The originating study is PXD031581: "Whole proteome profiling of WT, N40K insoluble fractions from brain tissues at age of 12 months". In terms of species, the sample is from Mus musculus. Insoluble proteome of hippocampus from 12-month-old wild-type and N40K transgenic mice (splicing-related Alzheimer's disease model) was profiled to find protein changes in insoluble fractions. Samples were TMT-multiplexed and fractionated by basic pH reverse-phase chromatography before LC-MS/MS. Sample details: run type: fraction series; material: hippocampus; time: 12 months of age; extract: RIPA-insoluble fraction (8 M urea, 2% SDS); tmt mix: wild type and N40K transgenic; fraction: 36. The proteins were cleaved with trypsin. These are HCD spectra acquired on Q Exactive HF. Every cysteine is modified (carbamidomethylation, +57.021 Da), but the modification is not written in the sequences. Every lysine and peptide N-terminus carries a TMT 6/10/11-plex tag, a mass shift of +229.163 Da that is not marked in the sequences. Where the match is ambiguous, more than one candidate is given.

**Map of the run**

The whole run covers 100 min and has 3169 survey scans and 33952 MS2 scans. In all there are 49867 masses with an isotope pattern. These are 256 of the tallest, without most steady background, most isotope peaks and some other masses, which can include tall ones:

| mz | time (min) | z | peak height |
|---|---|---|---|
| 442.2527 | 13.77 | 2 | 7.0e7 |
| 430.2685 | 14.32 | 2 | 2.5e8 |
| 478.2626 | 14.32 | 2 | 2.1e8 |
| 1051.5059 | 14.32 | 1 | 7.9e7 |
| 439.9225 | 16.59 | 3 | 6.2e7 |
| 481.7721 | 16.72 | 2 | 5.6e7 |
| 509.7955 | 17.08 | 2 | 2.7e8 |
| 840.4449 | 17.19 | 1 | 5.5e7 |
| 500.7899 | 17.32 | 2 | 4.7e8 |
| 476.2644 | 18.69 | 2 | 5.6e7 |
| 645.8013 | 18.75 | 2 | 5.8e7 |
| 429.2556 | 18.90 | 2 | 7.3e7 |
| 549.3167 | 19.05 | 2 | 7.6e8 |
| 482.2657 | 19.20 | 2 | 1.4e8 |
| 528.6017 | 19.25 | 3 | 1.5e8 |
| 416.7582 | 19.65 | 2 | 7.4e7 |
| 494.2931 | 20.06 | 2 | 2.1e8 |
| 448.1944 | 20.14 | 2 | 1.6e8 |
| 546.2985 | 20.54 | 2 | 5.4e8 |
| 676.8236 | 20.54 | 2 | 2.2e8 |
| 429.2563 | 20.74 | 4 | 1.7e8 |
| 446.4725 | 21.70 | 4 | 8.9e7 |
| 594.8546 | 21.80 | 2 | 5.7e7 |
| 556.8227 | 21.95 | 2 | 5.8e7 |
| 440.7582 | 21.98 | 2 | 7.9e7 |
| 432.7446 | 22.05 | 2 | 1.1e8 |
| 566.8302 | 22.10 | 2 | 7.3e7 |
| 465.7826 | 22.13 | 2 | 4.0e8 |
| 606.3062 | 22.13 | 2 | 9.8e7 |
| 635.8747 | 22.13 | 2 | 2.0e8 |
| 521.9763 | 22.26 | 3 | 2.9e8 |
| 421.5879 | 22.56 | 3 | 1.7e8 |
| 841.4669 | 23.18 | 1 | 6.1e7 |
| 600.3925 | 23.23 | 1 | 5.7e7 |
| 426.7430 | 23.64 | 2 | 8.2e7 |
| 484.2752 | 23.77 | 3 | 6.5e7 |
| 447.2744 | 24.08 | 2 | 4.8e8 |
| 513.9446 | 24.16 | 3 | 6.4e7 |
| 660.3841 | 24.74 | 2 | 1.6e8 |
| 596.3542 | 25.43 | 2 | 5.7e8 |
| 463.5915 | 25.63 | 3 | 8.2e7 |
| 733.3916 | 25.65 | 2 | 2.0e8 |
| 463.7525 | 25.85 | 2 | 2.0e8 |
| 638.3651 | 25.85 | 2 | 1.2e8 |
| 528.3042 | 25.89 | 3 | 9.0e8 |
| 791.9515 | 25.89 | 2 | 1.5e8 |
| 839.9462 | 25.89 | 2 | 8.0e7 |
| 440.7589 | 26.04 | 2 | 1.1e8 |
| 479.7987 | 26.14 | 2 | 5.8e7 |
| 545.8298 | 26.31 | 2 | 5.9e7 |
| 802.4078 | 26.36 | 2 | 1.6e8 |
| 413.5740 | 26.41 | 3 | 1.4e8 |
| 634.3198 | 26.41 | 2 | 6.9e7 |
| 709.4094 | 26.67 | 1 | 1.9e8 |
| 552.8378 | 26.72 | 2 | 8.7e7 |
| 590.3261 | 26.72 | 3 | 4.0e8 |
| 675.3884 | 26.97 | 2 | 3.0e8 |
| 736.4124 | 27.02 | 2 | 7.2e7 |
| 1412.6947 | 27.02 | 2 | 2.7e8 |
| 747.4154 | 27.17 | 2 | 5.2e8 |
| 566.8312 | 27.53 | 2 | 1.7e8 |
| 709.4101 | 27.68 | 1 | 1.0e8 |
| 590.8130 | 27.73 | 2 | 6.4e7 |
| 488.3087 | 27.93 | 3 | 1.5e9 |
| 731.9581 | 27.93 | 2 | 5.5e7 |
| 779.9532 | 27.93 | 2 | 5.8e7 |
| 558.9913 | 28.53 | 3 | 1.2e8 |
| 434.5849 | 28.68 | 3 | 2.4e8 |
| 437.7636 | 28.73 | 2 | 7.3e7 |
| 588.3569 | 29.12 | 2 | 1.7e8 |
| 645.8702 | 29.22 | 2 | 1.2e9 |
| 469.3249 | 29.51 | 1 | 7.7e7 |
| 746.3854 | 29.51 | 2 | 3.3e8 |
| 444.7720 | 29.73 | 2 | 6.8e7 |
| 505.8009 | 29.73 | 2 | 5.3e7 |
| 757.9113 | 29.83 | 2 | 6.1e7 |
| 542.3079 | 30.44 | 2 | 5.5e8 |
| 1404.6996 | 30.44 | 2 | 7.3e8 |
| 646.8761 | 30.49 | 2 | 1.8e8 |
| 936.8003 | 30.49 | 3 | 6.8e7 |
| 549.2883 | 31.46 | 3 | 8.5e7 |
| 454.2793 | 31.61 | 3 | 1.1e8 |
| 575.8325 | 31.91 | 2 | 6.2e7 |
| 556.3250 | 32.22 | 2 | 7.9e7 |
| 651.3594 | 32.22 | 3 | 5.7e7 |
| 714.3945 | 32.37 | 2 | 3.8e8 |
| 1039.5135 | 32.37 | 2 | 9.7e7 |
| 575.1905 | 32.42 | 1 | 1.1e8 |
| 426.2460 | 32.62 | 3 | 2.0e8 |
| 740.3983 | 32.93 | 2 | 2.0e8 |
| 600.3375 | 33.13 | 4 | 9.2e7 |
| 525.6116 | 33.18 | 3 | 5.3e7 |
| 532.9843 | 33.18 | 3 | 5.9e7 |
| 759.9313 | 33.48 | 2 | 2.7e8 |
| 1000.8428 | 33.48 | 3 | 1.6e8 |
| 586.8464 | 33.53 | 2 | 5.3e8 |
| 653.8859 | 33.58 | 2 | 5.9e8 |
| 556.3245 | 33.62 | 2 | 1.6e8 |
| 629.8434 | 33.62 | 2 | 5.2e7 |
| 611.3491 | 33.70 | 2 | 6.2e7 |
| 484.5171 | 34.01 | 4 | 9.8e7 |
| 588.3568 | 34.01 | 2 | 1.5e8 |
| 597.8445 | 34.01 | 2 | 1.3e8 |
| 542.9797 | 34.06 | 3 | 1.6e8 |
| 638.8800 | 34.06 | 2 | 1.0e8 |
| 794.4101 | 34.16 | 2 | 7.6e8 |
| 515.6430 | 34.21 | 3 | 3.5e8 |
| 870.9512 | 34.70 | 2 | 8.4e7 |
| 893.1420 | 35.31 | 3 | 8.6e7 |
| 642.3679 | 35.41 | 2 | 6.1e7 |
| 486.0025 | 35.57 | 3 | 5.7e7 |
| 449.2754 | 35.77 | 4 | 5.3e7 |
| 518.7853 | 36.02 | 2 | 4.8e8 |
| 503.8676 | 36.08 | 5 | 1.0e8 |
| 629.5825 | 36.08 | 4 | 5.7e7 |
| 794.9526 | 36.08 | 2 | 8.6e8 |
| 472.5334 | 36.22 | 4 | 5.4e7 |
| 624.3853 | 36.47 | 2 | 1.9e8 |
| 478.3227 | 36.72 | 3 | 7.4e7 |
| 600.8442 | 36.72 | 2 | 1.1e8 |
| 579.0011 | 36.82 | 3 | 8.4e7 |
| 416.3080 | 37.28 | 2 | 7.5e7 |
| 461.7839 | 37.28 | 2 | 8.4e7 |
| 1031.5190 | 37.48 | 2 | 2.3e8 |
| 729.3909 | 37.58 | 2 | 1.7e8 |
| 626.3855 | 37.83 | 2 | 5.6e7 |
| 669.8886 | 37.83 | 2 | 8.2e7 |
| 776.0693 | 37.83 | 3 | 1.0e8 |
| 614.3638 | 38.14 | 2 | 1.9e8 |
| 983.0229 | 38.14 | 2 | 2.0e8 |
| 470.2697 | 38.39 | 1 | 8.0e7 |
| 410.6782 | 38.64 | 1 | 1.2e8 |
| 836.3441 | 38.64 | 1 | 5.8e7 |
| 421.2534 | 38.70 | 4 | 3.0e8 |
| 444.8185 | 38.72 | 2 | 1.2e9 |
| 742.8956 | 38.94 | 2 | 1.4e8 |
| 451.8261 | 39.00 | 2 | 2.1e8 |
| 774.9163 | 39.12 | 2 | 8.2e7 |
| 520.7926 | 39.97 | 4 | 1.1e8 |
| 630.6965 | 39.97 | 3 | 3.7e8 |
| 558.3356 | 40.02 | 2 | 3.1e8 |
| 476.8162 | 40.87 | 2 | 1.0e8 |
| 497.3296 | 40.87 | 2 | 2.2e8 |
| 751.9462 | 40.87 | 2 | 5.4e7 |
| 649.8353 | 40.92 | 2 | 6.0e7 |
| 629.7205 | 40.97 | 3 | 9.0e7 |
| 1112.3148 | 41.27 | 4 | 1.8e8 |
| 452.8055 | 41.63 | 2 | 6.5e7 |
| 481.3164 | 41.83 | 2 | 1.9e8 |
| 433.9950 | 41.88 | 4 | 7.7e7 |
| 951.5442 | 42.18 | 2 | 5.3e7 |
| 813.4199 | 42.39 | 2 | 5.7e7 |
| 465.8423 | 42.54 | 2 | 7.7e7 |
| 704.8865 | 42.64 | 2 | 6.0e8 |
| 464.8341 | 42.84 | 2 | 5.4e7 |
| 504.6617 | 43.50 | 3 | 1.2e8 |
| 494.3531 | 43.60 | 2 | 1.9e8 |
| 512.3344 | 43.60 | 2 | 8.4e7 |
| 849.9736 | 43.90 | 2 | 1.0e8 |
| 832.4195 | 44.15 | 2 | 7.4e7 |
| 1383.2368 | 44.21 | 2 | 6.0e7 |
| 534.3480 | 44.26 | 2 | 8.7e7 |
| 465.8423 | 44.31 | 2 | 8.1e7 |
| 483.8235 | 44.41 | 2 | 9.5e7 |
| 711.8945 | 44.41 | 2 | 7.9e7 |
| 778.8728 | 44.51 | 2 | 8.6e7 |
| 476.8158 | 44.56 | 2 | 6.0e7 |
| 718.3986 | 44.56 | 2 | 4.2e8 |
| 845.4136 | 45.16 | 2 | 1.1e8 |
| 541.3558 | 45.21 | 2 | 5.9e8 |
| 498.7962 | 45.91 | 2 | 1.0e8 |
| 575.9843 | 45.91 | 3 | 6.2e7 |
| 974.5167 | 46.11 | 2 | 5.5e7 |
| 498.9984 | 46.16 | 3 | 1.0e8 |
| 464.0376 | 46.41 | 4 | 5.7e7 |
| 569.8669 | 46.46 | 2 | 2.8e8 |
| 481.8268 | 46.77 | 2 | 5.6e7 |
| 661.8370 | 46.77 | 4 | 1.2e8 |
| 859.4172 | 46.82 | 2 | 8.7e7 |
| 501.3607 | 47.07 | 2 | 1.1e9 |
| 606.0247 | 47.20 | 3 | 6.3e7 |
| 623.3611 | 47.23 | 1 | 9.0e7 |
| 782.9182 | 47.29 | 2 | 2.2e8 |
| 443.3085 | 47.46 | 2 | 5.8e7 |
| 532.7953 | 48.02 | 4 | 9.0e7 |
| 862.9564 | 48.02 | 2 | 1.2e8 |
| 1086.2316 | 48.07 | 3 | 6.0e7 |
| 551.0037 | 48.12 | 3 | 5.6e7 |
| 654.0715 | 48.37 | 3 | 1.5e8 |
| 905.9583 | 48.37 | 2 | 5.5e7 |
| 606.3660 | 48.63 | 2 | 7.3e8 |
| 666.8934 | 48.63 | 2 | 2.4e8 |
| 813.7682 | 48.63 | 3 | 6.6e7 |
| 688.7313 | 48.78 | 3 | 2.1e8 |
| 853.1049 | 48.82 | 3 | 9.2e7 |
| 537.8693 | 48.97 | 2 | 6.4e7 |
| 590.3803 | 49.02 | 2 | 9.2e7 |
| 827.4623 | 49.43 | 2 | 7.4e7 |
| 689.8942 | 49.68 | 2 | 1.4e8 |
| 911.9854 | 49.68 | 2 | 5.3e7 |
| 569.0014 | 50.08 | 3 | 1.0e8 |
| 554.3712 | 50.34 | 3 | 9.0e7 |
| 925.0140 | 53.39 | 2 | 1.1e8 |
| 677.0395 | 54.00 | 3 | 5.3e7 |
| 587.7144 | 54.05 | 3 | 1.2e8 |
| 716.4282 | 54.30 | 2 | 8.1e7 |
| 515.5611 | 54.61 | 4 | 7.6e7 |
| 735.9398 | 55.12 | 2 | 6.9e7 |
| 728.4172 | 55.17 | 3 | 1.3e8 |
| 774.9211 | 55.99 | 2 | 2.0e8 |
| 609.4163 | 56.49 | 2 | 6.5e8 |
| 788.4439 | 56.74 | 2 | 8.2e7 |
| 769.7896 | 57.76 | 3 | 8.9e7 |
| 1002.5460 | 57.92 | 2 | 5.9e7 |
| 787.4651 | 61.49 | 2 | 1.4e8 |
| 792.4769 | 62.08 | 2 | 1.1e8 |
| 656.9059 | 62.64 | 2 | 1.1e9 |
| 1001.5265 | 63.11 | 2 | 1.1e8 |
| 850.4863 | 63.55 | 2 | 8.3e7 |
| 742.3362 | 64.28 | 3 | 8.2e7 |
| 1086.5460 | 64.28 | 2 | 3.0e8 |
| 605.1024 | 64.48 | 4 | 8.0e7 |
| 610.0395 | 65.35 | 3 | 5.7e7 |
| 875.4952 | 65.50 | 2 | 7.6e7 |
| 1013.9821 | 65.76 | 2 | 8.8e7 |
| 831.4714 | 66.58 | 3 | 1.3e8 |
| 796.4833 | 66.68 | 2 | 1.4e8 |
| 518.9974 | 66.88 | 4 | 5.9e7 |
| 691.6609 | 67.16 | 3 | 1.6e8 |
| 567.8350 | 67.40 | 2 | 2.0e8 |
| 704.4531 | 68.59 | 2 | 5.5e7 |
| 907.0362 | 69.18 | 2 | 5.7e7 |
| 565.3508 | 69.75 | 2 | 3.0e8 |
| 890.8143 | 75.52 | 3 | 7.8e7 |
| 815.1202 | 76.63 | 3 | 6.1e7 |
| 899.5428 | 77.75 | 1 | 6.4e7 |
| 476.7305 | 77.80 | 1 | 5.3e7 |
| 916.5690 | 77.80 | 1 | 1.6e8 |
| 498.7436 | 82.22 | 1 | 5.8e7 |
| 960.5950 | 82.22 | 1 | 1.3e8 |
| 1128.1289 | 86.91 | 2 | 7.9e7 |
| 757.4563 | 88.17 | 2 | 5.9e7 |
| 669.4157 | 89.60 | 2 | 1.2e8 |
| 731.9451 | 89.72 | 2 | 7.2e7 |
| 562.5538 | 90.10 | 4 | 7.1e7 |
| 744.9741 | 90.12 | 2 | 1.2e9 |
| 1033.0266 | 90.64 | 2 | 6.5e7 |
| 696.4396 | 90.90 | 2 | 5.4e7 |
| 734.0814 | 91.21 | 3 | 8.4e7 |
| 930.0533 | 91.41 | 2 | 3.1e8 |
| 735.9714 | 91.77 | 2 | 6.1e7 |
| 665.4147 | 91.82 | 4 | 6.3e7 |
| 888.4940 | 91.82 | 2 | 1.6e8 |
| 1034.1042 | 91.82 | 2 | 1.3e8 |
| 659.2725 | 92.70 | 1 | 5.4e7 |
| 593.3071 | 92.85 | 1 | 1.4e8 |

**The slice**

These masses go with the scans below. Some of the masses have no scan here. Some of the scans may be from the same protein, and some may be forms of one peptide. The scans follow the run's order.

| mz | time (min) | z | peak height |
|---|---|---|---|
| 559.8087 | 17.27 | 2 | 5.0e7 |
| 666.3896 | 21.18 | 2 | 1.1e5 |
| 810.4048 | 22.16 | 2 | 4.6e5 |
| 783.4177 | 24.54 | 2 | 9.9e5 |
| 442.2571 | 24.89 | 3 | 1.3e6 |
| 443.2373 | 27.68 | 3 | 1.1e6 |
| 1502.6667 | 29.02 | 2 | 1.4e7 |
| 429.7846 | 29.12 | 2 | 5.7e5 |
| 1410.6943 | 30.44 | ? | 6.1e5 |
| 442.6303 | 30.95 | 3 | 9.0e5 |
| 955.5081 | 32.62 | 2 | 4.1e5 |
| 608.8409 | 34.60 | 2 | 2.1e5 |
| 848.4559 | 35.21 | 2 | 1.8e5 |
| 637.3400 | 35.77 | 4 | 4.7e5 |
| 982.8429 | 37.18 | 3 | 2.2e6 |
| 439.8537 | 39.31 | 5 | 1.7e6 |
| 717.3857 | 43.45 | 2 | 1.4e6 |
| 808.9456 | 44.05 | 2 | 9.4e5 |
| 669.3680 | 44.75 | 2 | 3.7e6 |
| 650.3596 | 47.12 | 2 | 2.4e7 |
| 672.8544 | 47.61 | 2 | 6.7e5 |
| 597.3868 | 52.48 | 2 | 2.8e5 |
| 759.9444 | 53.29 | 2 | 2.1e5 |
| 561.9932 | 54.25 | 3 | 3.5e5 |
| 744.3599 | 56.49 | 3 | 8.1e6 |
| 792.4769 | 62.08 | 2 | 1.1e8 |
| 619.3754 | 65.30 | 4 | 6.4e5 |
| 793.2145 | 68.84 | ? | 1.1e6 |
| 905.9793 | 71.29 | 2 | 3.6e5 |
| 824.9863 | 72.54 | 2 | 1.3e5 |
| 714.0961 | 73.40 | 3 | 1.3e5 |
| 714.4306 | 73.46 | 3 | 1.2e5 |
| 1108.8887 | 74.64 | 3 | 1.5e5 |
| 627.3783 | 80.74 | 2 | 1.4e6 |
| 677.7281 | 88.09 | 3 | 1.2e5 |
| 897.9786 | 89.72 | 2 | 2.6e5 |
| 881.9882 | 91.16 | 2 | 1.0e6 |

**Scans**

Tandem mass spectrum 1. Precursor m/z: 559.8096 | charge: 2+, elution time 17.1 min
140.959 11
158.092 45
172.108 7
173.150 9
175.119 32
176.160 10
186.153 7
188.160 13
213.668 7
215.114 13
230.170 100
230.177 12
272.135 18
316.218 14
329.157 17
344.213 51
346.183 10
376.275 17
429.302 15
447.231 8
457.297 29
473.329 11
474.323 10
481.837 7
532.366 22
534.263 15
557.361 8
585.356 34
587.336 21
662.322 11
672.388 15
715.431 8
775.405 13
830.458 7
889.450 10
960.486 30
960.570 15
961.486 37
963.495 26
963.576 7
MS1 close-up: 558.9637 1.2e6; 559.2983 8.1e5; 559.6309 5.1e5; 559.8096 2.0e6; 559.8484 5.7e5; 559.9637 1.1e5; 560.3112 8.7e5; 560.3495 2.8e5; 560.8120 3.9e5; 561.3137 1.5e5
Best candidate: NLQSTGGGR (almost certain)
Matched peaks:
230.170,whole tag
344.213,b1+
158.092,y1-NH3+
585.356,b3+
175.119,y1+
457.297,b2+
272.135,y3-NH3+
329.157,y4-NH3+
534.263,y6+
429.302,a2+
672.388,b4+
316.218,a1+
775.405,y8+
215.114,y2-NH3+
662.322,y7+
346.183,y4+
557.361,a3+
447.231,y5+
830.458,b6+

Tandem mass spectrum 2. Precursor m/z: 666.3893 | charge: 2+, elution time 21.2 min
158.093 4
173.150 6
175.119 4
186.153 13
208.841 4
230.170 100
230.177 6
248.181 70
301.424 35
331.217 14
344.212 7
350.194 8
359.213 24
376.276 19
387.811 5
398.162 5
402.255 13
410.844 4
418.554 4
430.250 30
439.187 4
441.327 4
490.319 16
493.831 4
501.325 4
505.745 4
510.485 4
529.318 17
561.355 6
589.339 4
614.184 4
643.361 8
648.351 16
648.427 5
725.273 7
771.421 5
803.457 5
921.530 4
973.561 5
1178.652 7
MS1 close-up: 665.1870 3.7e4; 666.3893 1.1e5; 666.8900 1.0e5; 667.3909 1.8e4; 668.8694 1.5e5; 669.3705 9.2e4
Best candidate: EAVNQANK (almost certain)
Matched peaks:
230.170,whole tag
430.250,b2+
359.213,b1+
376.276,y1+
529.318,b3+
490.319,y2+
331.217,a1+
402.255,a2+
643.361,b4+
561.355,y3+
803.457,y5+
771.421,b5+
973.561,y7+
501.325,a3+

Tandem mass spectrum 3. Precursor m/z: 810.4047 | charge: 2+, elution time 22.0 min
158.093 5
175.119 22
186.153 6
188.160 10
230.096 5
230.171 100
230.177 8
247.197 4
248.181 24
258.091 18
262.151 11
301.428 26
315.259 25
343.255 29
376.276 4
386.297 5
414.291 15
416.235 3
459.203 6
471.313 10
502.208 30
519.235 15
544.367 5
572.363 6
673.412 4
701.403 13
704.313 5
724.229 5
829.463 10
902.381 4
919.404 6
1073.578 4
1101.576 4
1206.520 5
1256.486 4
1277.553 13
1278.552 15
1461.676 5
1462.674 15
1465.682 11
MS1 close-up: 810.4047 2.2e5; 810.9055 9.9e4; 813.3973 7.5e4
Best candidate: LAGTEQSGQPCSR (almost certain)
Matched peaks:
230.171,whole tag
502.208,y4-NH3+
343.255,b1+
315.259,a1+
175.119,y1+
258.091,PC internal
414.291,b2+
519.235,y4+
1278.552,y12+ 13C
1277.553,y12+
701.403,b5+
262.151,y2+
471.313,b3+
829.463,b6+
919.404,y8+
572.363,b4+
544.367,a4+
158.093,y1-NH3+
386.297,a2+
704.313,y6+
1206.520,y11+
230.096,PC-CO internal
1073.578,a9+
902.381,y8-NH3+
1101.576,b9+
673.412,a5+

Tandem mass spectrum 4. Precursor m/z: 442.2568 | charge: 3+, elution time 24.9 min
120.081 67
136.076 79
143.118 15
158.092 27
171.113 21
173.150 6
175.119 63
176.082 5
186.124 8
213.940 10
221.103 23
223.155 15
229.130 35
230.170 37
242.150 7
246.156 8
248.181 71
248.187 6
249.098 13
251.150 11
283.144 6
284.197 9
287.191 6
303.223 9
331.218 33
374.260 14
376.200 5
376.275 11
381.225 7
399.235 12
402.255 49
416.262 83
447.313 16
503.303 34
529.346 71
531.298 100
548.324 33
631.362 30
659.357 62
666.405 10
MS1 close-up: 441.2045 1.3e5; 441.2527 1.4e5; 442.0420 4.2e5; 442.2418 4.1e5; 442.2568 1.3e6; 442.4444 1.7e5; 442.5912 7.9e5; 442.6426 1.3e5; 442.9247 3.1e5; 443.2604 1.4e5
Best candidate: TAEQHLGLAR (almost certain)
Matched peaks:
531.298,b3+
416.262,y4+
529.346,y5+
175.119,y1+
659.357,b4+
402.255,b2+
230.170,whole tag
229.130,y2-NH3+
503.303,a3+
331.218,b1+
631.362,a4+
158.092,y1-NH3+
171.113,LG internal
223.155,HL-CO internal
143.118,LG-CO internal
374.260,a2+
399.235,y4-NH3+
251.150,HL internal
666.405,y6+
284.197,LGL internal
303.223,a1+
246.156,y2+
242.150,GLA internal

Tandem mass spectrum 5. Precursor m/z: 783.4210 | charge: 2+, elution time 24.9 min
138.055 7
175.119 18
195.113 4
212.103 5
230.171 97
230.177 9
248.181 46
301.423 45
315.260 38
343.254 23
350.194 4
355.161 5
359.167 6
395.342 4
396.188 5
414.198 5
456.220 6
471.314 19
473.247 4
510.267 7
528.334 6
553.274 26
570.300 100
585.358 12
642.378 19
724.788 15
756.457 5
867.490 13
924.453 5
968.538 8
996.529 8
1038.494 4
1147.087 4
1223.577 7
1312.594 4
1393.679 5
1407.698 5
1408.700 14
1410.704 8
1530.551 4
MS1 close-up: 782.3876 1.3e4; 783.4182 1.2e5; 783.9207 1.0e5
Best candidate: LQGGGPQEPPNSR (highly likely)
Matched peaks:
570.300,y5+
230.171,whole tag
315.260,a1+
553.274,y5-NH3+
343.254,b1+
471.314,b2+
642.378,b5+
175.119,y1+
867.490,b7+
585.358,b4+
996.529,b8+
968.538,a8+
1223.577,y12+
456.220,y4-NH3+
528.334,b3+
359.167,y3-NH3+
212.103,PN internal
355.161,PQE internal
396.188,PPNS internal
924.453,y8+
1038.494,y10+
473.247,y4+
195.113,PP internal

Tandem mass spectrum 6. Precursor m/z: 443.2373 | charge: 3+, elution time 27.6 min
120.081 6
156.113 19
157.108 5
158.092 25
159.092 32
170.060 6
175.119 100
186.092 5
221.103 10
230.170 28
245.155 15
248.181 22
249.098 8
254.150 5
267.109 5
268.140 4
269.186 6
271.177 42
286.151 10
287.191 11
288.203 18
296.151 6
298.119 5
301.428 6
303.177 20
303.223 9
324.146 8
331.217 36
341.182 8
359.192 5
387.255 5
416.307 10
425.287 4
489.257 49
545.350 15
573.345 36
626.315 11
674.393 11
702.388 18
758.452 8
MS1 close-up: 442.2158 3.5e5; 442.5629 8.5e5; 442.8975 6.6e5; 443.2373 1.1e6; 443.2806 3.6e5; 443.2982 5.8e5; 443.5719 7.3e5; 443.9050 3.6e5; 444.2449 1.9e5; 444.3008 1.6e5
Best candidate: TLEEHWQR (almost certain)
Matched peaks:
175.119,y1+
489.257,y3+
331.217,b1+
573.345,b3+
159.092,W immonium
230.170,whole tag
158.092,y1-NH3+
303.177,y2+
702.388,b4+
545.350,a3+
626.315,y4+
674.393,a4+
416.307,a2+
286.151,y2-NH3+
303.223,a1+
249.098,EH-H2O internal
324.146,HW internal
296.151,HW-CO internal
267.109,EH internal
157.108,y1-H2O+

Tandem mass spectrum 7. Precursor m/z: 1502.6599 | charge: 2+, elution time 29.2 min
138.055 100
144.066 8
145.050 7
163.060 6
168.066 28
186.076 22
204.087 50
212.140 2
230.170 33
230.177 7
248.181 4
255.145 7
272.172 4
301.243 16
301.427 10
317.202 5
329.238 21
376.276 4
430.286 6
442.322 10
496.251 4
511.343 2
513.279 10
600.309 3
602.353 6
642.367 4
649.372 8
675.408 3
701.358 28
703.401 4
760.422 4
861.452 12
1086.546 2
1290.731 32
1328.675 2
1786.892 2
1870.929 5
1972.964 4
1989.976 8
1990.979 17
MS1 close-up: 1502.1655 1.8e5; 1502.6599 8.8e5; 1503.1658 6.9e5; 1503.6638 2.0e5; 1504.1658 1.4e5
Best candidate: VICTGPN(+1216.42)DTSPGSPR as its M+1 isotope (highly likely)
Matched peaks:
138.055,HexNAc fragment oxonium
204.087,HexNAc oxonium
230.170,whole tag
168.066,HexNAc-2H2O oxonium
701.358,y7+
186.076,HexNAc-H2O oxonium
329.238,b1+
1990.979,Y1+ 13C
301.243,a1+
442.322,b2+
513.279,y5+
1989.976,Y1+
144.066,HexNAc fragment oxonium
255.145,y2-NH3+
602.353,b3+
272.172,y2+
703.401,b4+
760.422,b5+
496.251,y5-NH3+
600.309,y6+
675.408,a4+
1086.546,b8+
1786.892,Y0+

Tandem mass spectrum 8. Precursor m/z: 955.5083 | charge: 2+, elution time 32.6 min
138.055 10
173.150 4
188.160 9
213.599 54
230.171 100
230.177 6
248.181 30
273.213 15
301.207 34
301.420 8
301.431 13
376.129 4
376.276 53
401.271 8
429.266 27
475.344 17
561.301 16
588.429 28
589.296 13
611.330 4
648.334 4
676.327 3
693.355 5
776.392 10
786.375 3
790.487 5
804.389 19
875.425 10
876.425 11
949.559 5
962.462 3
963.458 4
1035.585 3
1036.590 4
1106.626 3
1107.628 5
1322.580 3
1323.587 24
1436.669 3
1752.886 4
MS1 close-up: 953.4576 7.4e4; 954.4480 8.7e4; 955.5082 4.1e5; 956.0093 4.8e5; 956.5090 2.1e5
Best candidate: AQCSQASGTSDLVK (almost certain)
Matched peaks:
230.171,whole tag
376.276,y1+
301.207,b1+
588.429,y3+
429.266,b2+
804.389,b5+
475.344,y2+
561.301,a3+
273.213,a1+
589.296,b3+
776.392,a5+
875.425,b6+
401.271,a2+
790.487,y5+
648.334,a4+
1036.590,y8+ 13C
376.129,QCS internal
786.375,b5-H2O+
1035.585,y8+
1106.626,y9+
676.327,b4+
1322.580,b11+
962.462,b7+

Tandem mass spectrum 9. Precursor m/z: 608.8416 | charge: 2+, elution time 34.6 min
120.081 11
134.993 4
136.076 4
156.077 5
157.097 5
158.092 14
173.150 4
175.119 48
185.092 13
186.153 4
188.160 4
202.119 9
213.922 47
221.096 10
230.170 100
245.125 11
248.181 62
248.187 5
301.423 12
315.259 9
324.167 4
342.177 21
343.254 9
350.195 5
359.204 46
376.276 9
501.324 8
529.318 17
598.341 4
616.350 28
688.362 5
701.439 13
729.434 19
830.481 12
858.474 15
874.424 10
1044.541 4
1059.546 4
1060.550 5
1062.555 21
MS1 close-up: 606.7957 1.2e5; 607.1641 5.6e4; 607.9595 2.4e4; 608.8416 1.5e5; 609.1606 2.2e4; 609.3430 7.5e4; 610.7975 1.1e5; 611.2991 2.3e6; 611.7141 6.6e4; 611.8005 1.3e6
Best candidate: LGESLEPSR (almost certain)
Matched peaks:
230.170,whole tag
175.119,y1+
359.204,y3+
616.350,b4+
342.177,y3-NH3+
729.434,b5+
529.318,b3+
858.474,b6+
158.092,y1-NH3+
701.439,a5+
185.092,PS internal
830.481,a6+
245.125,y2-NH3+
874.424,y8+
343.254,b1+
315.259,a1+
501.324,a3+
157.097,PS-CO internal
688.362,y6+
598.341,b4-H2O+

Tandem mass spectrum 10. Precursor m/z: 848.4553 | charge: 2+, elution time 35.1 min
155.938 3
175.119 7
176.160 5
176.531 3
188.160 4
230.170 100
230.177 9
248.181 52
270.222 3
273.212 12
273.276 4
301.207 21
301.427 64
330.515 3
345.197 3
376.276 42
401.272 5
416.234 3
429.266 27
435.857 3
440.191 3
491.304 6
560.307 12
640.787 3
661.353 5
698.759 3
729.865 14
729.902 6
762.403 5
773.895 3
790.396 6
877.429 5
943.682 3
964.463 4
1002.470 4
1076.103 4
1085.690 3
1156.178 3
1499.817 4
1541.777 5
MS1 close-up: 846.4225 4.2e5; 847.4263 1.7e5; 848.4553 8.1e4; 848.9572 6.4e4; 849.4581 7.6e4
Best candidate: AQMTESSLQDK (almost certain)
Matched peaks:
230.170,whole tag
376.276,y1+
429.266,b2+
301.207,b1+
560.307,b3+
273.212,a1+
790.396,b5+
491.304,y2+
401.272,a2+
762.403,a5+
877.429,b6+
661.353,b4+
964.463,b7+

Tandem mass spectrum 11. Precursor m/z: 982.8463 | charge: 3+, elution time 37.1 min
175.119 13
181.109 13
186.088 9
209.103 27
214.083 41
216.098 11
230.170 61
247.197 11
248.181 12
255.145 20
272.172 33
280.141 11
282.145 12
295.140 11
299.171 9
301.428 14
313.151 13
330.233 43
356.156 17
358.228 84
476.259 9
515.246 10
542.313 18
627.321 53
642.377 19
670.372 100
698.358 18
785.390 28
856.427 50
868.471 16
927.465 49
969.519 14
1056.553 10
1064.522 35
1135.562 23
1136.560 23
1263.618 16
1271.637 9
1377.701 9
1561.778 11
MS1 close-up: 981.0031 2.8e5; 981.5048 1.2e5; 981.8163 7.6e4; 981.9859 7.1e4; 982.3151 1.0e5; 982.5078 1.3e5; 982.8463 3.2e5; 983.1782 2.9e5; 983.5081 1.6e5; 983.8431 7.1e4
Best candidate: QPSQPTTSQSLGQLQAHAASAPGSNPR as its M+1 isotope (almost certain)
Matched peaks:
670.372,b4+
358.228,b1+
230.170,whole tag
627.321,y6+
856.427,y9+
927.465,y10+
330.233,a1+
1064.522,y11+
272.172,y2+
785.390,y8+
209.103,AH internal
1136.560,y12+ 13C
1135.562,y12+
255.145,y2-NH3+
642.377,a4+
542.313,b3+
698.358,y7+
356.156,PGSN internal
1263.618,y13+
868.471,b6+
969.519,b7+
175.119,y1+
181.109,AH-CO internal
313.151,PSQ internal
1561.778,y16+
216.098,SQ internal
295.140,PSQ-H2O internal
280.141,AHA internal
515.246,PTTSQ internal
1056.553,b8+
1271.637,b10+
299.171,LGQ internal
186.088,GQ internal

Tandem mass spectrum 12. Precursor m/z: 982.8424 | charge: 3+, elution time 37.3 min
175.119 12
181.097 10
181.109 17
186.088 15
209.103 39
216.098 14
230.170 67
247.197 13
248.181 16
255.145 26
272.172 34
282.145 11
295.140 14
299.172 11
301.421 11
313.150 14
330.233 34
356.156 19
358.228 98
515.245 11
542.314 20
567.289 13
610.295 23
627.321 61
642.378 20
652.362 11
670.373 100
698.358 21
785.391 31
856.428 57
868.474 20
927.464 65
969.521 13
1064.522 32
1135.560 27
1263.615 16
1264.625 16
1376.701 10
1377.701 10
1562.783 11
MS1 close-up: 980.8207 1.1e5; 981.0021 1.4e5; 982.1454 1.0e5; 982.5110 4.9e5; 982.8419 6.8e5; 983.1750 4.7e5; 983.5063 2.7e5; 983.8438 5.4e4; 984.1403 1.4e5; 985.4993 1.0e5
Best candidate: QPSQPTTSQSLGQLQAHAASAPGSNPR as its M+1 isotope (highly likely)
Matched peaks:
670.373,b4+
358.228,b1+
230.170,whole tag
927.464,y10+
627.321,y6+
856.428,y9+
209.103,AH internal
330.233,a1+
272.172,y2+
1064.522,y11+
785.391,y8+
1135.560,y12+
255.145,y2-NH3+
610.295,y6-NH3+
698.358,y7+
642.378,a4+
542.314,b3+
868.474,b6+
356.156,PGSN internal
181.109,AH-CO internal
1264.625,y13+ 13C
1263.615,y13+
186.088,GQ internal
295.140,PSQ-H2O internal
313.150,PSQ internal
216.098,SQ internal
969.521,b7+
175.119,y1+
515.245,PTTSQ internal
652.362,b4-H2O+
299.172,LGQ internal
1377.701,y14+ 13C
1376.701,y14+

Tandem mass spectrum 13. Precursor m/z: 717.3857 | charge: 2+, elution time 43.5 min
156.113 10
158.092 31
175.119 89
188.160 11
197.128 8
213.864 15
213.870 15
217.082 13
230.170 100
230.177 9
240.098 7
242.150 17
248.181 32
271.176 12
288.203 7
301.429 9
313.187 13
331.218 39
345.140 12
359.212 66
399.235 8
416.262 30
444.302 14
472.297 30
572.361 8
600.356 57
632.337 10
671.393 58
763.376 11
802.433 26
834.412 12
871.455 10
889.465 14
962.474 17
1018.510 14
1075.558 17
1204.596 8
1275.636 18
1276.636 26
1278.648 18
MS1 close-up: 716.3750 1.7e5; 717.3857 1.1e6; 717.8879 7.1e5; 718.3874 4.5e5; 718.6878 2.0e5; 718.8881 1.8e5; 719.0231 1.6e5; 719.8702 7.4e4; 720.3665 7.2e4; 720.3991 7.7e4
Best candidate: ELQAMSEQLR (almost certain)
Matched peaks:
230.170,whole tag
175.119,y1+
359.212,b1+
671.393,b4+
600.356,b3+
331.218,a1+
158.092,y1-NH3+
416.262,y3+
472.297,b2+
802.433,b5+
242.150,LQ internal
1075.558,y9+
962.474,y8+
1018.510,b7+
444.302,a2+
889.465,b6+
217.082,SE internal
313.187,LQA internal
271.176,y2-NH3+
345.140,SEQ internal
834.412,y7+
763.376,y6+
632.337,y5+
871.455,b6-H2O+
399.235,y3-NH3+
572.361,a3+
288.203,y2+

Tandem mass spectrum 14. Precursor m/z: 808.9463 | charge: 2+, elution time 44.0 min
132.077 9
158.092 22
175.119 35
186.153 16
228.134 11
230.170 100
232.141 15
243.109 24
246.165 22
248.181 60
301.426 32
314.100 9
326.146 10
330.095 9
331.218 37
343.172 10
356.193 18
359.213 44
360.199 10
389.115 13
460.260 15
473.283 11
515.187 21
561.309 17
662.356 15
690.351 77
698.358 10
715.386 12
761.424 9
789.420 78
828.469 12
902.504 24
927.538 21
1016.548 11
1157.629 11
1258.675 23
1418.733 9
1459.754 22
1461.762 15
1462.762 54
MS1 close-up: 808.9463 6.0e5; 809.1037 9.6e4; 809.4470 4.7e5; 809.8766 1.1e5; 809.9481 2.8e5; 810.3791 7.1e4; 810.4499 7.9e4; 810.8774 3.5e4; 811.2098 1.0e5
Best candidate: ETTEVINQLQGR (almost certain)
Matched peaks:
230.170,whole tag
789.420,b5+
690.351,b4+
359.213,b1+
331.218,a1+
175.119,y1+
902.504,b6+
243.109,NQ internal
1258.675,y11+
158.092,y1-NH3+
927.538,y8+
356.193,INQ internal
561.309,b3+
662.356,a4+
232.141,y2+
460.260,b2+
828.469,y7+
715.386,y6+
1016.548,b7+
1157.629,y10+
228.134,IN internal
473.283,y4+
360.199,y3+
698.358,y6-NH3+
343.172,y3-NH3+
761.424,a5+

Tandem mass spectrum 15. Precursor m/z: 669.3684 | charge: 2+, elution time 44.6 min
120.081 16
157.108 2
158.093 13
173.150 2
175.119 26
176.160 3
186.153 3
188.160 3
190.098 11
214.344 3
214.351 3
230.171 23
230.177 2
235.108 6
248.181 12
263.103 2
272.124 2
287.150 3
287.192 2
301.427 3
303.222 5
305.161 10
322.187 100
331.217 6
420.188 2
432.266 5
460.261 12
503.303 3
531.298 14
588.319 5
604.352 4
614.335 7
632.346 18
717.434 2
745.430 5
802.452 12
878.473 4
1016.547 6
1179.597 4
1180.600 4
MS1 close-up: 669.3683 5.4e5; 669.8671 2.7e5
Best candidate: TEATIGVDFR (almost certain)
Matched peaks:
322.187,y2+
175.119,y1+
230.171,whole tag
632.346,b4+
120.081,F immonium
531.298,b3+
158.093,y1-NH3+
460.261,b2+
802.452,b6+
305.161,y2-NH3+
614.335,b4-H2O+
235.108,DF-CO internal
331.217,b1+
1016.547,b8+
303.222,a1+
432.266,a2+
745.430,b5+
604.352,a4+
878.473,y8+
503.303,a3+
717.434,a5+
272.124,GVD internal
420.188,y3-NH3+
157.108,y1-H2O+
263.103,DF internal

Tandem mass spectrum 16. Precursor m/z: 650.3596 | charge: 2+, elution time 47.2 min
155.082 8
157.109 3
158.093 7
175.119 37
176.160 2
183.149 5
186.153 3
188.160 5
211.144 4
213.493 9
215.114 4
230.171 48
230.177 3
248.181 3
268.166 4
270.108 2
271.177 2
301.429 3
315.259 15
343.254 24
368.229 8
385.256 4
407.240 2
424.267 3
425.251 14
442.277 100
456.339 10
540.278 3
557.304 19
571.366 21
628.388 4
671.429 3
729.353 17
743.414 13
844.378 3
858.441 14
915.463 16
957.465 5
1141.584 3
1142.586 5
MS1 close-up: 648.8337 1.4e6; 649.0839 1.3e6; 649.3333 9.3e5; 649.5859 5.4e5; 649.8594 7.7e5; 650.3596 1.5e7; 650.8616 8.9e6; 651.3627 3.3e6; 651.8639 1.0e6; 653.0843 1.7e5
Best candidate: LLDGDDGPLR (almost certain)
Matched peaks:
442.277,y4+
230.171,whole tag
175.119,y1+
343.254,b1+
571.366,b3+
557.304,y5+
729.353,y7+
915.463,b7+
315.259,a1+
425.251,y4-NH3+
858.441,b6+
743.414,b5+
456.339,b2+
368.229,y3-NH3+
155.082,GP internal
158.093,y1-NH3+
183.149,PL-CO internal
957.465,y9+
211.144,PL internal
628.388,b4+
385.256,y3+
268.166,GPL internal
157.109,y1-H2O+
540.278,y5-NH3+
844.378,y8+
424.267,y4-H2O+
270.108,DGP internal
271.177,y2-NH3+

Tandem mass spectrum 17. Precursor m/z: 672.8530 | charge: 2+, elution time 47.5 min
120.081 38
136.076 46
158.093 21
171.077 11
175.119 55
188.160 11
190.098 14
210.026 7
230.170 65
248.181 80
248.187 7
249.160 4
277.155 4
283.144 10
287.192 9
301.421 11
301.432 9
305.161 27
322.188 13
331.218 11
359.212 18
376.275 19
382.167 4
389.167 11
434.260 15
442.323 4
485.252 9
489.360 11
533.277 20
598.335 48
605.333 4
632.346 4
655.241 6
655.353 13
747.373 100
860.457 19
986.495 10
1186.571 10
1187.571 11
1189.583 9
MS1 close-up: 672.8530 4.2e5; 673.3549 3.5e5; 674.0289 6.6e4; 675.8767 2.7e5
Best candidate: Q(+0.98)SSVDIYFR (almost certain)
Matched peaks:
747.373,b5+
230.170,whole tag
175.119,y1+
598.335,y4+
136.076,Y immonium
120.081,F immonium
305.161,y2-NH3+
158.093,y1-NH3+
533.277,b3+
860.457,b6+
359.212,b1+
322.188,y2+
331.218,a1+
389.167,SSVD internal
986.495,y8+
485.252,y3+
249.160,IY-CO internal
632.346,b4+
277.155,IY internal

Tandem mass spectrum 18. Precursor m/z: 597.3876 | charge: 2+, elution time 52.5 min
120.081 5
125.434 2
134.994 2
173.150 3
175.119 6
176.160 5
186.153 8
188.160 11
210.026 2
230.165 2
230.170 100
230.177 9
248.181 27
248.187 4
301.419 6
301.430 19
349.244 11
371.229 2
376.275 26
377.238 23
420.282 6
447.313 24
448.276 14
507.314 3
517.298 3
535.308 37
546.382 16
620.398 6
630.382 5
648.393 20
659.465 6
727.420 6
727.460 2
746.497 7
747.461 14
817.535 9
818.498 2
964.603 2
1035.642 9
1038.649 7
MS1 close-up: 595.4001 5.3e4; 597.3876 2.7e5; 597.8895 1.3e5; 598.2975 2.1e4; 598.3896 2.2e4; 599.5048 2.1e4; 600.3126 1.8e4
Best candidate: FASIVAK (almost certain)
Matched peaks:
230.170,whole tag
535.308,b3+
376.275,y1+
447.313,y2+
377.238,b1+
648.393,b4+
546.382,y3+
747.461,b5+
448.276,b2+
349.244,a1+
817.535,y6+
746.497,y5+
420.282,a2+
620.398,a4+
659.465,y4+
120.081,F immonium
630.382,b4-H2O+
517.298,b3-H2O+
507.314,a3+
371.229,ASIV internal
818.498,b6+

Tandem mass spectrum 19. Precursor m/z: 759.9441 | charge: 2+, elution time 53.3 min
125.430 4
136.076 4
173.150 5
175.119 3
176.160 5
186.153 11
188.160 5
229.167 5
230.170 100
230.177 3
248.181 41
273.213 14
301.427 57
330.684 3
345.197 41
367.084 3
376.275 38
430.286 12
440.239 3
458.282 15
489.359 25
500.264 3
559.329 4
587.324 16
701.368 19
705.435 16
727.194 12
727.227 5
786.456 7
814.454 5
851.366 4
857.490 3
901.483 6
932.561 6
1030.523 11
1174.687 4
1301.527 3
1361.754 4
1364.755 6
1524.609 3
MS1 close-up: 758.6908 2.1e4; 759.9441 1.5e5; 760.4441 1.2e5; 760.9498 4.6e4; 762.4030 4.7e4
Best candidate: DLEGGISELK (almost certain)
Matched peaks:
230.170,whole tag
345.197,b1+
376.275,y1+
489.359,y2+
701.368,b5+
705.435,y4+
587.324,b3+
458.282,b2+
430.286,a2+
1030.523,b8+
786.456,a6+
901.483,b7+
932.561,y7+
814.454,b6+
559.329,a3+
1174.687,y9+

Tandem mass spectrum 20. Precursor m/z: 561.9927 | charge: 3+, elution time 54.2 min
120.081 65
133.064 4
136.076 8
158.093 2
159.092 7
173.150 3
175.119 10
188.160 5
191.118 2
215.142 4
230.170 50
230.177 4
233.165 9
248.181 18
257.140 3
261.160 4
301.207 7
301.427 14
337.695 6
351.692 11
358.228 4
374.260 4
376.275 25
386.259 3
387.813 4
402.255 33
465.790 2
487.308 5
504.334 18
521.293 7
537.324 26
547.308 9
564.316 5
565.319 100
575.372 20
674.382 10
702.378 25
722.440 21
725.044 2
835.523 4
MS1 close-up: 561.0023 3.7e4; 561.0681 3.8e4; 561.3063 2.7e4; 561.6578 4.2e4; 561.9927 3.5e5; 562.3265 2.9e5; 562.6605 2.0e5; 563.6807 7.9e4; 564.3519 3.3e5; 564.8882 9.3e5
Best candidate: ATYHFIFAQK (almost certain)
Matched peaks:
565.319,b3+
120.081,F immonium
230.170,whole tag
402.255,b2+
537.324,a3+
702.378,b4+
376.275,y1+
722.440,y4+
575.372,y3+
504.334,y2+
351.692,b4++
674.382,a4+
547.308,b3-H2O+
233.165,FI-CO internal
136.076,Y immonium
301.207,b1+
487.308,y2-NH3+
261.160,FI internal
835.523,y5+
374.260,a2+

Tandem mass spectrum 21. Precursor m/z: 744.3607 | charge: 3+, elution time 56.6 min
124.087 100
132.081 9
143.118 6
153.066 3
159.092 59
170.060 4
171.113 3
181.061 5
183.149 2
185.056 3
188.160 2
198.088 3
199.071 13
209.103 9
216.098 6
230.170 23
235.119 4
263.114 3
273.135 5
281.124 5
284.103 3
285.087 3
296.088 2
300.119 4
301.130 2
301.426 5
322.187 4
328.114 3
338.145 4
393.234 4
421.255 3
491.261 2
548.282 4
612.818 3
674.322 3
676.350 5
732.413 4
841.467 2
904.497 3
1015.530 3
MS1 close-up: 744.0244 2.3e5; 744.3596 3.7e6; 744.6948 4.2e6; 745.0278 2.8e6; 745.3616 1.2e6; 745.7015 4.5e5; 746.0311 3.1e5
Best candidate: unassigned

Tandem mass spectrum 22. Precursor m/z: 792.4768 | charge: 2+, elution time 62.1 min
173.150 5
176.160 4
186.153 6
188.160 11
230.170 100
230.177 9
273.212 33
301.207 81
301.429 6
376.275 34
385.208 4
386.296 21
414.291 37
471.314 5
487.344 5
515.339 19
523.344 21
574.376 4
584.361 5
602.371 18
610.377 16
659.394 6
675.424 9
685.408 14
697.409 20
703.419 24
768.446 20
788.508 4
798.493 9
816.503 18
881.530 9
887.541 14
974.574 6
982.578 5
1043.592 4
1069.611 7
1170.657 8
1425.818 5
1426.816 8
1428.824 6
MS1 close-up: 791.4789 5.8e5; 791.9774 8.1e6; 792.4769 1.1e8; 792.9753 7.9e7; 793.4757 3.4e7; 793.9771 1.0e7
Best candidate: AITSTLASSFK (almost certain)
Matched peaks:
230.170,whole tag
301.207,b1+
414.291,b2+
376.275,y1+
273.212,a1+
703.419,b5+
386.296,a2+
523.344,y2+
697.409,y4+
768.446,y5+
515.339,b3+
602.371,b4+
816.503,b6+
610.377,y3+
887.541,b7+
685.408,b5-H2O+
675.424,a5+
798.493,b6-H2O+
881.530,y6+
1170.657,y9+
1069.611,y8+
974.574,b8+
584.361,b4-H2O+
982.578,y7+
487.344,a3+
1043.592,b9-H2O+
574.376,a4+
788.508,a6+

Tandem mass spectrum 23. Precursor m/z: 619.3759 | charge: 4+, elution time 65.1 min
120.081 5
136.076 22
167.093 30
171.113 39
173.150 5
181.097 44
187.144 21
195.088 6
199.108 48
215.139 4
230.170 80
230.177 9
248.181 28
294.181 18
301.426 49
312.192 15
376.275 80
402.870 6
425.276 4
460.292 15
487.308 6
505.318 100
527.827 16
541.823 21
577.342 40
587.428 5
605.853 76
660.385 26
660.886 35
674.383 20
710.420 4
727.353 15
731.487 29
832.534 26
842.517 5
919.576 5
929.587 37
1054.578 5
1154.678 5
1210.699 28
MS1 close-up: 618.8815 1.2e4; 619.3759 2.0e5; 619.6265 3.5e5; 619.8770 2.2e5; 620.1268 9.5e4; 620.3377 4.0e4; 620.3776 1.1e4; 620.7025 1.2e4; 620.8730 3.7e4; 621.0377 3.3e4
Best candidate: KFGQYAGHVVPTILEK (almost certain)
Matched peaks:
505.318,y2+
230.170,whole tag
376.275,y1+
605.853,b7++
199.108,PT internal
181.097,PT-H2O internal
577.342,b6++
171.113,PT-CO internal
929.587,y6+
167.093,GH-CO internal
731.487,y4+
1210.699,b7+
832.534,y5+
136.076,Y immonium
541.823,b5++
187.144,TI-CO internal
674.383,b8++
294.181,PTI-H2O internal
460.292,b4++
312.192,PTI internal
195.088,GH internal
487.308,y2-H2O+
919.576,b4+
587.428,b1+
120.081,F immonium
425.276,PTIL internal
215.139,TI internal

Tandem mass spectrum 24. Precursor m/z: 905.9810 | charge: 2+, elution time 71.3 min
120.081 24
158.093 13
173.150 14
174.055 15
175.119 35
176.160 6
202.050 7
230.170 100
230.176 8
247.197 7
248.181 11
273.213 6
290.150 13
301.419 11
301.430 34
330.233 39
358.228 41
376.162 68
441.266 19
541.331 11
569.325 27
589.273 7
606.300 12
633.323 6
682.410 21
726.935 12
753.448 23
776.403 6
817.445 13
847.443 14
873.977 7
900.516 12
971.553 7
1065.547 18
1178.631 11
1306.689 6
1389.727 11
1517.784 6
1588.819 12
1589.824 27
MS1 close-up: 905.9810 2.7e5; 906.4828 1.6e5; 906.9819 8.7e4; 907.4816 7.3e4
Best candidate: QM(+15.99)QLAFAAVNVW(+31.99)R (highly likely)
Matched peaks:
230.170,whole tag
376.162,y2-NH3+
358.228,b1+
330.233,a1+
175.119,y1+
569.325,b3-CH4SO+
120.081,F immonium
753.448,b5-CH4SO+
682.410,b4-CH4SO+
441.266,b2-CH4SO+
1065.547,y9+
847.443,y7+
290.150,AFA internal
158.093,y1-NH3+
817.445,b5+
606.300,y4+
900.516,b6-CH4SO+
1178.631,y10+
1389.727,y12-CH4SO+
873.977,parent-CH4SO++
971.553,b7-CH4SO+
589.273,y4-NH3+
776.403,y6+
1306.689,y11+
633.323,b3+

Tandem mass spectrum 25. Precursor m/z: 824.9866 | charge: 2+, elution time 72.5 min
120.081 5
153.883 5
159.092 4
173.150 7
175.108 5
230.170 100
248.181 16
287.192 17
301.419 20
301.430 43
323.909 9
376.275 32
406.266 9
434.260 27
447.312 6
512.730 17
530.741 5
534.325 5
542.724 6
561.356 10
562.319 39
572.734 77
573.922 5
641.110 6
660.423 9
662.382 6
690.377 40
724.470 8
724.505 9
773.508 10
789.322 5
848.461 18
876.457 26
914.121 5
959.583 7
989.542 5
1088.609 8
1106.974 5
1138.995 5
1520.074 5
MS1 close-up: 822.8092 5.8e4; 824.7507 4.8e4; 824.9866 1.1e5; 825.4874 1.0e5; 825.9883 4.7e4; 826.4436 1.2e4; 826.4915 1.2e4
Best candidate: GFQQWLVNAK (almost certain)
Matched peaks:
230.170,whole tag
690.377,b4+
562.319,b3+
376.275,y1+
434.260,b2+
876.457,b5+
848.461,a5+
287.192,b1+
561.356,y3+
773.508,y5+
660.423,y4+
406.266,a2+
1088.609,b7+
959.583,y6+
662.382,a4+
447.312,y2+
534.325,a3+
989.542,b6+
120.081,F immonium
159.092,W immonium

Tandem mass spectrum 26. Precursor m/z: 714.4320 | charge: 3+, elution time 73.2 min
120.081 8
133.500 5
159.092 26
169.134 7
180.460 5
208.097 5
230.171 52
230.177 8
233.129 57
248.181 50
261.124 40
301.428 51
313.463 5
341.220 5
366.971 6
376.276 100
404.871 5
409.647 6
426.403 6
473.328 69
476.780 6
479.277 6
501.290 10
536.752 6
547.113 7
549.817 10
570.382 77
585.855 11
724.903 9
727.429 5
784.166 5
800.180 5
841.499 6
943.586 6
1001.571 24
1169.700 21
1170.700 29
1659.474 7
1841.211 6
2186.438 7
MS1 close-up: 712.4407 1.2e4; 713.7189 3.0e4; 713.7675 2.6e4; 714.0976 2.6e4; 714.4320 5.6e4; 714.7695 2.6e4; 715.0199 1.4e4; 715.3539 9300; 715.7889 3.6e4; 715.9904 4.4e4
Best candidate: RALSTWGPVPYLPPK as its M+1 isotope (highly likely)
Matched peaks:
376.276,y1+
473.328,y2+
233.129,PY-CO internal
230.171,whole tag
261.124,PY internal
159.092,W immonium
1001.571,b7+
549.817,b8++
501.290,b7++
943.586,y6+

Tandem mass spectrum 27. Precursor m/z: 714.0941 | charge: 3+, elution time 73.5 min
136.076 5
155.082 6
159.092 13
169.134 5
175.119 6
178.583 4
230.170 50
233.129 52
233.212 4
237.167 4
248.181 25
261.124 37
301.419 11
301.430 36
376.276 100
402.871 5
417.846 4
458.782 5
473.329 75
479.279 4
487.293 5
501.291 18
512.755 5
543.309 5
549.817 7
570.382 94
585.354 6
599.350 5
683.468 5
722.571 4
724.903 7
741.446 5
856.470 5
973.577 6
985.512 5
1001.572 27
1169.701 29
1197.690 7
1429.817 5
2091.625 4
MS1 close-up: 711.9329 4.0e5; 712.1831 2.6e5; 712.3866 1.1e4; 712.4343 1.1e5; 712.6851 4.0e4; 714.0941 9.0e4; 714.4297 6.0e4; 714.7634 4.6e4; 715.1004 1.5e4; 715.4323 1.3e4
Best candidate: RALSTWGPVPYLPPK (almost certain)
Matched peaks:
376.276,y1+
473.329,y2+
233.129,PY-CO internal
230.170,whole tag
261.124,PY internal
1169.701,a9+
1001.572,b7+
501.291,b7++
159.092,W immonium
549.817,b8++
1197.690,b9+
973.577,a7+
155.082,GP internal
136.076,Y immonium
741.446,b5-NH3+
599.350,b9++
683.468,y4+
237.167,y2++

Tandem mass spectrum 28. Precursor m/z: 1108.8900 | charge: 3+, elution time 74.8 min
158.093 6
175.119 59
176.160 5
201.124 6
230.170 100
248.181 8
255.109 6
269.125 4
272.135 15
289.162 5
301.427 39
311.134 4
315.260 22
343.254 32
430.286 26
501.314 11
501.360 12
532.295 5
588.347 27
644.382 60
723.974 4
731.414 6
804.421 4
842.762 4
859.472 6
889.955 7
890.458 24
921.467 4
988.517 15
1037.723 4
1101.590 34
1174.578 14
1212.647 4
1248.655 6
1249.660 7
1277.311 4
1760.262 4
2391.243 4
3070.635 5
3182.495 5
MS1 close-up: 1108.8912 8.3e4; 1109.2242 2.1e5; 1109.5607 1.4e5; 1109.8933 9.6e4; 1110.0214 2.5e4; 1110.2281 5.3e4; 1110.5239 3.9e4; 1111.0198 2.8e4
Best candidate: LSVDSQEADSGLDSGTERFPSISESLVNR (almost certain)
Matched peaks:
230.170,whole tag
644.382,b4+
175.119,y1+
1101.590,y10+
343.254,b1+
588.347,y5+
430.286,b2+
315.260,a1+
272.135,y2-NH3+
988.517,b7+
1174.578,b9+
501.360,a3+
501.314,y4+
889.955,y16++
1249.660,y11+ 13C
859.472,b6+
201.124,SI internal
1248.655,y11+
731.414,b5+
158.093,y1-NH3+
289.162,y2+
804.421,y7+

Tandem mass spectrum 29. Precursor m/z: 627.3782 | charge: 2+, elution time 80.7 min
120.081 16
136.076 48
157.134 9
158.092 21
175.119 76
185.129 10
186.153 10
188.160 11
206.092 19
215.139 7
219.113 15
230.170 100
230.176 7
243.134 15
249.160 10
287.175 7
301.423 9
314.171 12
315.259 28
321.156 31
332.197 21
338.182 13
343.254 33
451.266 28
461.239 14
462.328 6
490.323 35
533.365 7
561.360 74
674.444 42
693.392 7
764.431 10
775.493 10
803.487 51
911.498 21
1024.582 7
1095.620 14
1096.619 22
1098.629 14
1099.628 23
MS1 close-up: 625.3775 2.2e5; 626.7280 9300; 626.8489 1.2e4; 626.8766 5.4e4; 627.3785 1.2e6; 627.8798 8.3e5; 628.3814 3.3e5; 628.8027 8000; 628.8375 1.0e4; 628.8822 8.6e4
Best candidate: LFAIEIYR (almost certain)
Matched peaks:
230.170,whole tag
175.119,y1+
561.360,b3+
803.487,b5+
136.076,Y immonium
674.444,b4+
490.323,b2+
343.254,b1+
321.156,y2-NH3+
315.259,a1+
451.266,y3+
332.197,FAI internal
158.092,y1-NH3+
911.498,y7+
120.081,F immonium
243.134,IE internal
219.113,FA internal
461.239,FAIE internal
338.182,y2+
314.171,AIE internal
764.431,y6+
185.129,AI internal
775.493,a5+
157.134,AI-CO internal
533.365,a3+
215.139,IE-CO internal
693.392,y5+
462.328,a2+

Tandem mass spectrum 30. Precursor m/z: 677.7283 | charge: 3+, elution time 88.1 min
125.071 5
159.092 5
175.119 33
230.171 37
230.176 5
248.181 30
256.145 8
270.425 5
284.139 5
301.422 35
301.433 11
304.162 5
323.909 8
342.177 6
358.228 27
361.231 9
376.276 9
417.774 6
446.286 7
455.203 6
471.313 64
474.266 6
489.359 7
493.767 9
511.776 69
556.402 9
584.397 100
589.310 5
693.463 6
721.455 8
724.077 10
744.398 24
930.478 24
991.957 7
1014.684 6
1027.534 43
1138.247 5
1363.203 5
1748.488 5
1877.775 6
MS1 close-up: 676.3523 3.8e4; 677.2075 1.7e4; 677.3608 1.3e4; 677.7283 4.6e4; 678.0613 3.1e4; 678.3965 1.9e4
Best candidate: QILHLGLPWGNVAVER (almost certain)
Matched peaks:
584.397,b3+
471.313,b2+
1027.534,y9+
230.171,whole tag
175.119,y1+
358.228,b1+
930.478,y8+
744.398,y7+
361.231,b4++
556.402,a3+
256.145,PW-CO internal
721.455,b4+
446.286,b6++
474.266,y4+
417.774,b5++
693.463,a4+
455.203,PWGN internal
342.177,GNVA internal
304.162,y2+
284.139,PW internal
159.092,W immonium

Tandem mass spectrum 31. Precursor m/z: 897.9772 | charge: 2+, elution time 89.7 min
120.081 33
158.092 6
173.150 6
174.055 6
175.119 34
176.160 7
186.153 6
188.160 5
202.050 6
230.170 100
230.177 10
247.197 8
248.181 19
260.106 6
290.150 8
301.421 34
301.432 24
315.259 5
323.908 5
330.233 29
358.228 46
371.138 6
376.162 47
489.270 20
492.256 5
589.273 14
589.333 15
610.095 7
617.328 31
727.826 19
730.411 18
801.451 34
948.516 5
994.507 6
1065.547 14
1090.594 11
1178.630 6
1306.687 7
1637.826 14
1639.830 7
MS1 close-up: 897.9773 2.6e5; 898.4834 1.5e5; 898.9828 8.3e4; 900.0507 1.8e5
Against scan 24, this peptide measures about 16.01 Da lighter. Recurring here: scan 24's b1+, y1+, y9+, y10+ and y11+. Shifted by that mass: that scan's b3+ to 617.328, b5+ to 801.451.
Best candidate: QMQLAFAAVNVW(+31.99)R (highly likely)
Matched peaks:
230.170,whole tag
376.162,y2-NH3+
358.228,b1+
801.451,b5+
175.119,y1+
120.081,F immonium
617.328,b3+
330.233,a1+
489.270,b2+
730.411,b4+
589.333,a3+
1065.547,y9+
589.273,y4-NH3+
1090.594,b8+
290.150,AFA internal
1306.687,y11+
994.507,y8+
158.092,y1-NH3+
260.106,MQ internal
1178.630,y10+
492.256,y3+
948.516,b6+

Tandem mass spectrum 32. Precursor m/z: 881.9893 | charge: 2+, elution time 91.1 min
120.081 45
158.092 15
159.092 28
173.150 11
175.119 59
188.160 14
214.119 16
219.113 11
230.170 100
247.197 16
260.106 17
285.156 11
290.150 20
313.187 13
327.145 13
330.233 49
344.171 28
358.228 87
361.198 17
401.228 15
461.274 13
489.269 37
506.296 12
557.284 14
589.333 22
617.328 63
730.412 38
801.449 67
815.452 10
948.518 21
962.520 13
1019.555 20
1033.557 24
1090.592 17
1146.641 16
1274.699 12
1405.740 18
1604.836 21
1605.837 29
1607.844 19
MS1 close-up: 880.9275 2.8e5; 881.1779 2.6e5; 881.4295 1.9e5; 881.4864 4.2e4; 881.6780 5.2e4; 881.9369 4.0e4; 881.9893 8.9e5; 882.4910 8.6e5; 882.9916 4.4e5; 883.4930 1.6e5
Compared with scan 31, the neutral mass is about 31.98 Da lighter. Recurring here: that scan's b1+, b2+, b3+, b4+, b5+, b6+, b8+ and y1+. Moved by the same mass: that scan's y8+ to 962.520, y9+ to 1033.557, y10+ to 1146.641, y11+ to 1274.699.
Best candidate: QMQLAFAAVNVWR (almost certain)
Matched peaks:
230.170,whole tag
358.228,b1+
801.449,b5+
617.328,b3+
175.119,y1+
330.233,a1+
120.081,F immonium
730.412,b4+
489.269,b2+
344.171,y2-NH3+
159.092,W immonium
1033.557,y9+
589.333,a3+
948.518,b6+
1019.555,b7+
290.150,AFA internal
1405.740,y12+
1090.592,b8+
361.198,y2+
260.106,MQ internal
214.119,VN internal
1146.641,y10+
158.092,y1-NH3+
557.284,y4-NH3+
962.520,y8+
461.274,a2+
313.187,QLA internal
1274.699,y11+
219.113,AF internal
285.156,AVN internal
815.452,y7+

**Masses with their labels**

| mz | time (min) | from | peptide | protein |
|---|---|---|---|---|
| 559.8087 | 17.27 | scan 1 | NLQSTGGGR | a variant or close relative of Grin1 |
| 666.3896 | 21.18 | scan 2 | EAVNQANK | Grin1 |
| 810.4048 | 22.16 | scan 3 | LAGTEQSGQPCSR | Bltp2 |
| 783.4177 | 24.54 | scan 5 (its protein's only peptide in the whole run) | LQGGGPQEPPNSR | Klc2 (rests on one peptide) |
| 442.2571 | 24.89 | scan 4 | TAEQHLGLAR | Sptbn4 |
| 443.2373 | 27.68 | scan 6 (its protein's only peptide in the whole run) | TLEEHWQR | Evi5 (rests on one peptide) |
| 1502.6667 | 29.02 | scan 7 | VICTGPN(+1216.42)DTSPGSPR as its M+1 isotope | Grin1 |
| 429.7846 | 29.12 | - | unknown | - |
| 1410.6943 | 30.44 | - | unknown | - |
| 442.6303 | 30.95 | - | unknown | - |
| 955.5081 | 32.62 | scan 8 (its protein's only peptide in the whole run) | AQCSQASGTSDLVK | Cwf19l2 (rests on one peptide) |
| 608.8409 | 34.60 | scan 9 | LGESLEPSR | Syne1 |
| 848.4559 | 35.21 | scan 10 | AQMTESSLQDK | Syne1 |
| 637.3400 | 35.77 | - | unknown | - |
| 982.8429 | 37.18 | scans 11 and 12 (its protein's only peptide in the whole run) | QPSQPTTSQSLGQLQAHAASAPGSNPR as its M+1 isotope | Syt7 (or a close relative) (rests on one peptide) |
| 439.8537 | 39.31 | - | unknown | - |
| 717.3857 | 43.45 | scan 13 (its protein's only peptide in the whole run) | ELQAMSEQLR | Ranbp9 (rests on one peptide) |
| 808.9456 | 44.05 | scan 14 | ETTEVINQLQGR | Syne1 |
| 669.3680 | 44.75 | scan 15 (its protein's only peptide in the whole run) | TEATIGVDFR | Rab33a (or a close relative) (rests on one peptide) |
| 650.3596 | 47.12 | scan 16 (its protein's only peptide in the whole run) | LLDGDDGPLR | Cpne6 (rests on one peptide) |
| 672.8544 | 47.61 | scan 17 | Q(+0.98)SSVDIYFR | Grin1 |
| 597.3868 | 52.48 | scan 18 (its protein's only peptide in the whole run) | FASIVAK | Sbno1 (or a close relative) (rests on one peptide) |
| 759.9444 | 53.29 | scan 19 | DLEGGISELK | Syne1 |
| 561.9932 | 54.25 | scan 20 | ATYHFIFAQK | Bltp1 |
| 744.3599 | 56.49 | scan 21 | unknown | - |
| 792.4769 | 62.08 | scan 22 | AITSTLASSFK | Grin1 |
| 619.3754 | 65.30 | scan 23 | KFGQYAGHVVPTILEK | Ckap5 |
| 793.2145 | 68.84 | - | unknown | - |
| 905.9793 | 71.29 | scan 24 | QM(+15.99)QLAFAAVNVW(+31.99)R | Grin1 |
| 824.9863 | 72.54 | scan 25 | GFQQWLVNAK | Syne1 |
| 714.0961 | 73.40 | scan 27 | RALSTWGPVPYLPPK | Bltp1 |
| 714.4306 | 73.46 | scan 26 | RALSTWGPVPYLPPK as its M+1 isotope | Bltp1 |
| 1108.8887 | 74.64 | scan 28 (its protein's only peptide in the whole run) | LSVDSQEADSGLDSGTERFPSISESLVNR | Arhgef11 (rests on one peptide) |
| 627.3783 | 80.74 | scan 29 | LFAIEIYR | Ckap5 |
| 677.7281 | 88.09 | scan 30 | QILHLGLPWGNVAVER | Bltp2 |
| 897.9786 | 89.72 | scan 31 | QMQLAFAAVNVW(+31.99)R | Grin1 |
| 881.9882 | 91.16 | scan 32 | QMQLAFAAVNVWR | Grin1 |

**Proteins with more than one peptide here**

- Scans 1, 2, 7, 17, 22, 24, 31 and 32: 6 peptides of Glutamate receptor ionotropic, NMDA 1 (Grin1, P35438) or of its close relatives.
- Scans 3 and 30: 2 peptides of Bridge-like lipid transfer protein family member 2 (Bltp2, Q5SYL3). These scans cover residues 1045-1057 and 1060-1075 of its 2234 residues.
- Scans 9, 10, 14, 19 and 25: 5 peptides of Nesprin-1 (Syne1, Q6ZWR6). These scans cover residues 337-347, 3073-3082, 5220-5231, 5995-6003 and 6538-6547 of its 8799 residues.
- Scans 20, 26 and 27: 2 peptides of Bridge-like lipid transfer protein family member 1 (Bltp1, A2AAE1). These scans cover residues 486-495 and 4589-4603 of its 5005 residues.
- Scans 23 and 29: 2 peptides of Cytoskeleton-associated protein 5 (Ckap5, A2AGT5). These scans cover residues 186-193 and 354-369 of its 2032 residues.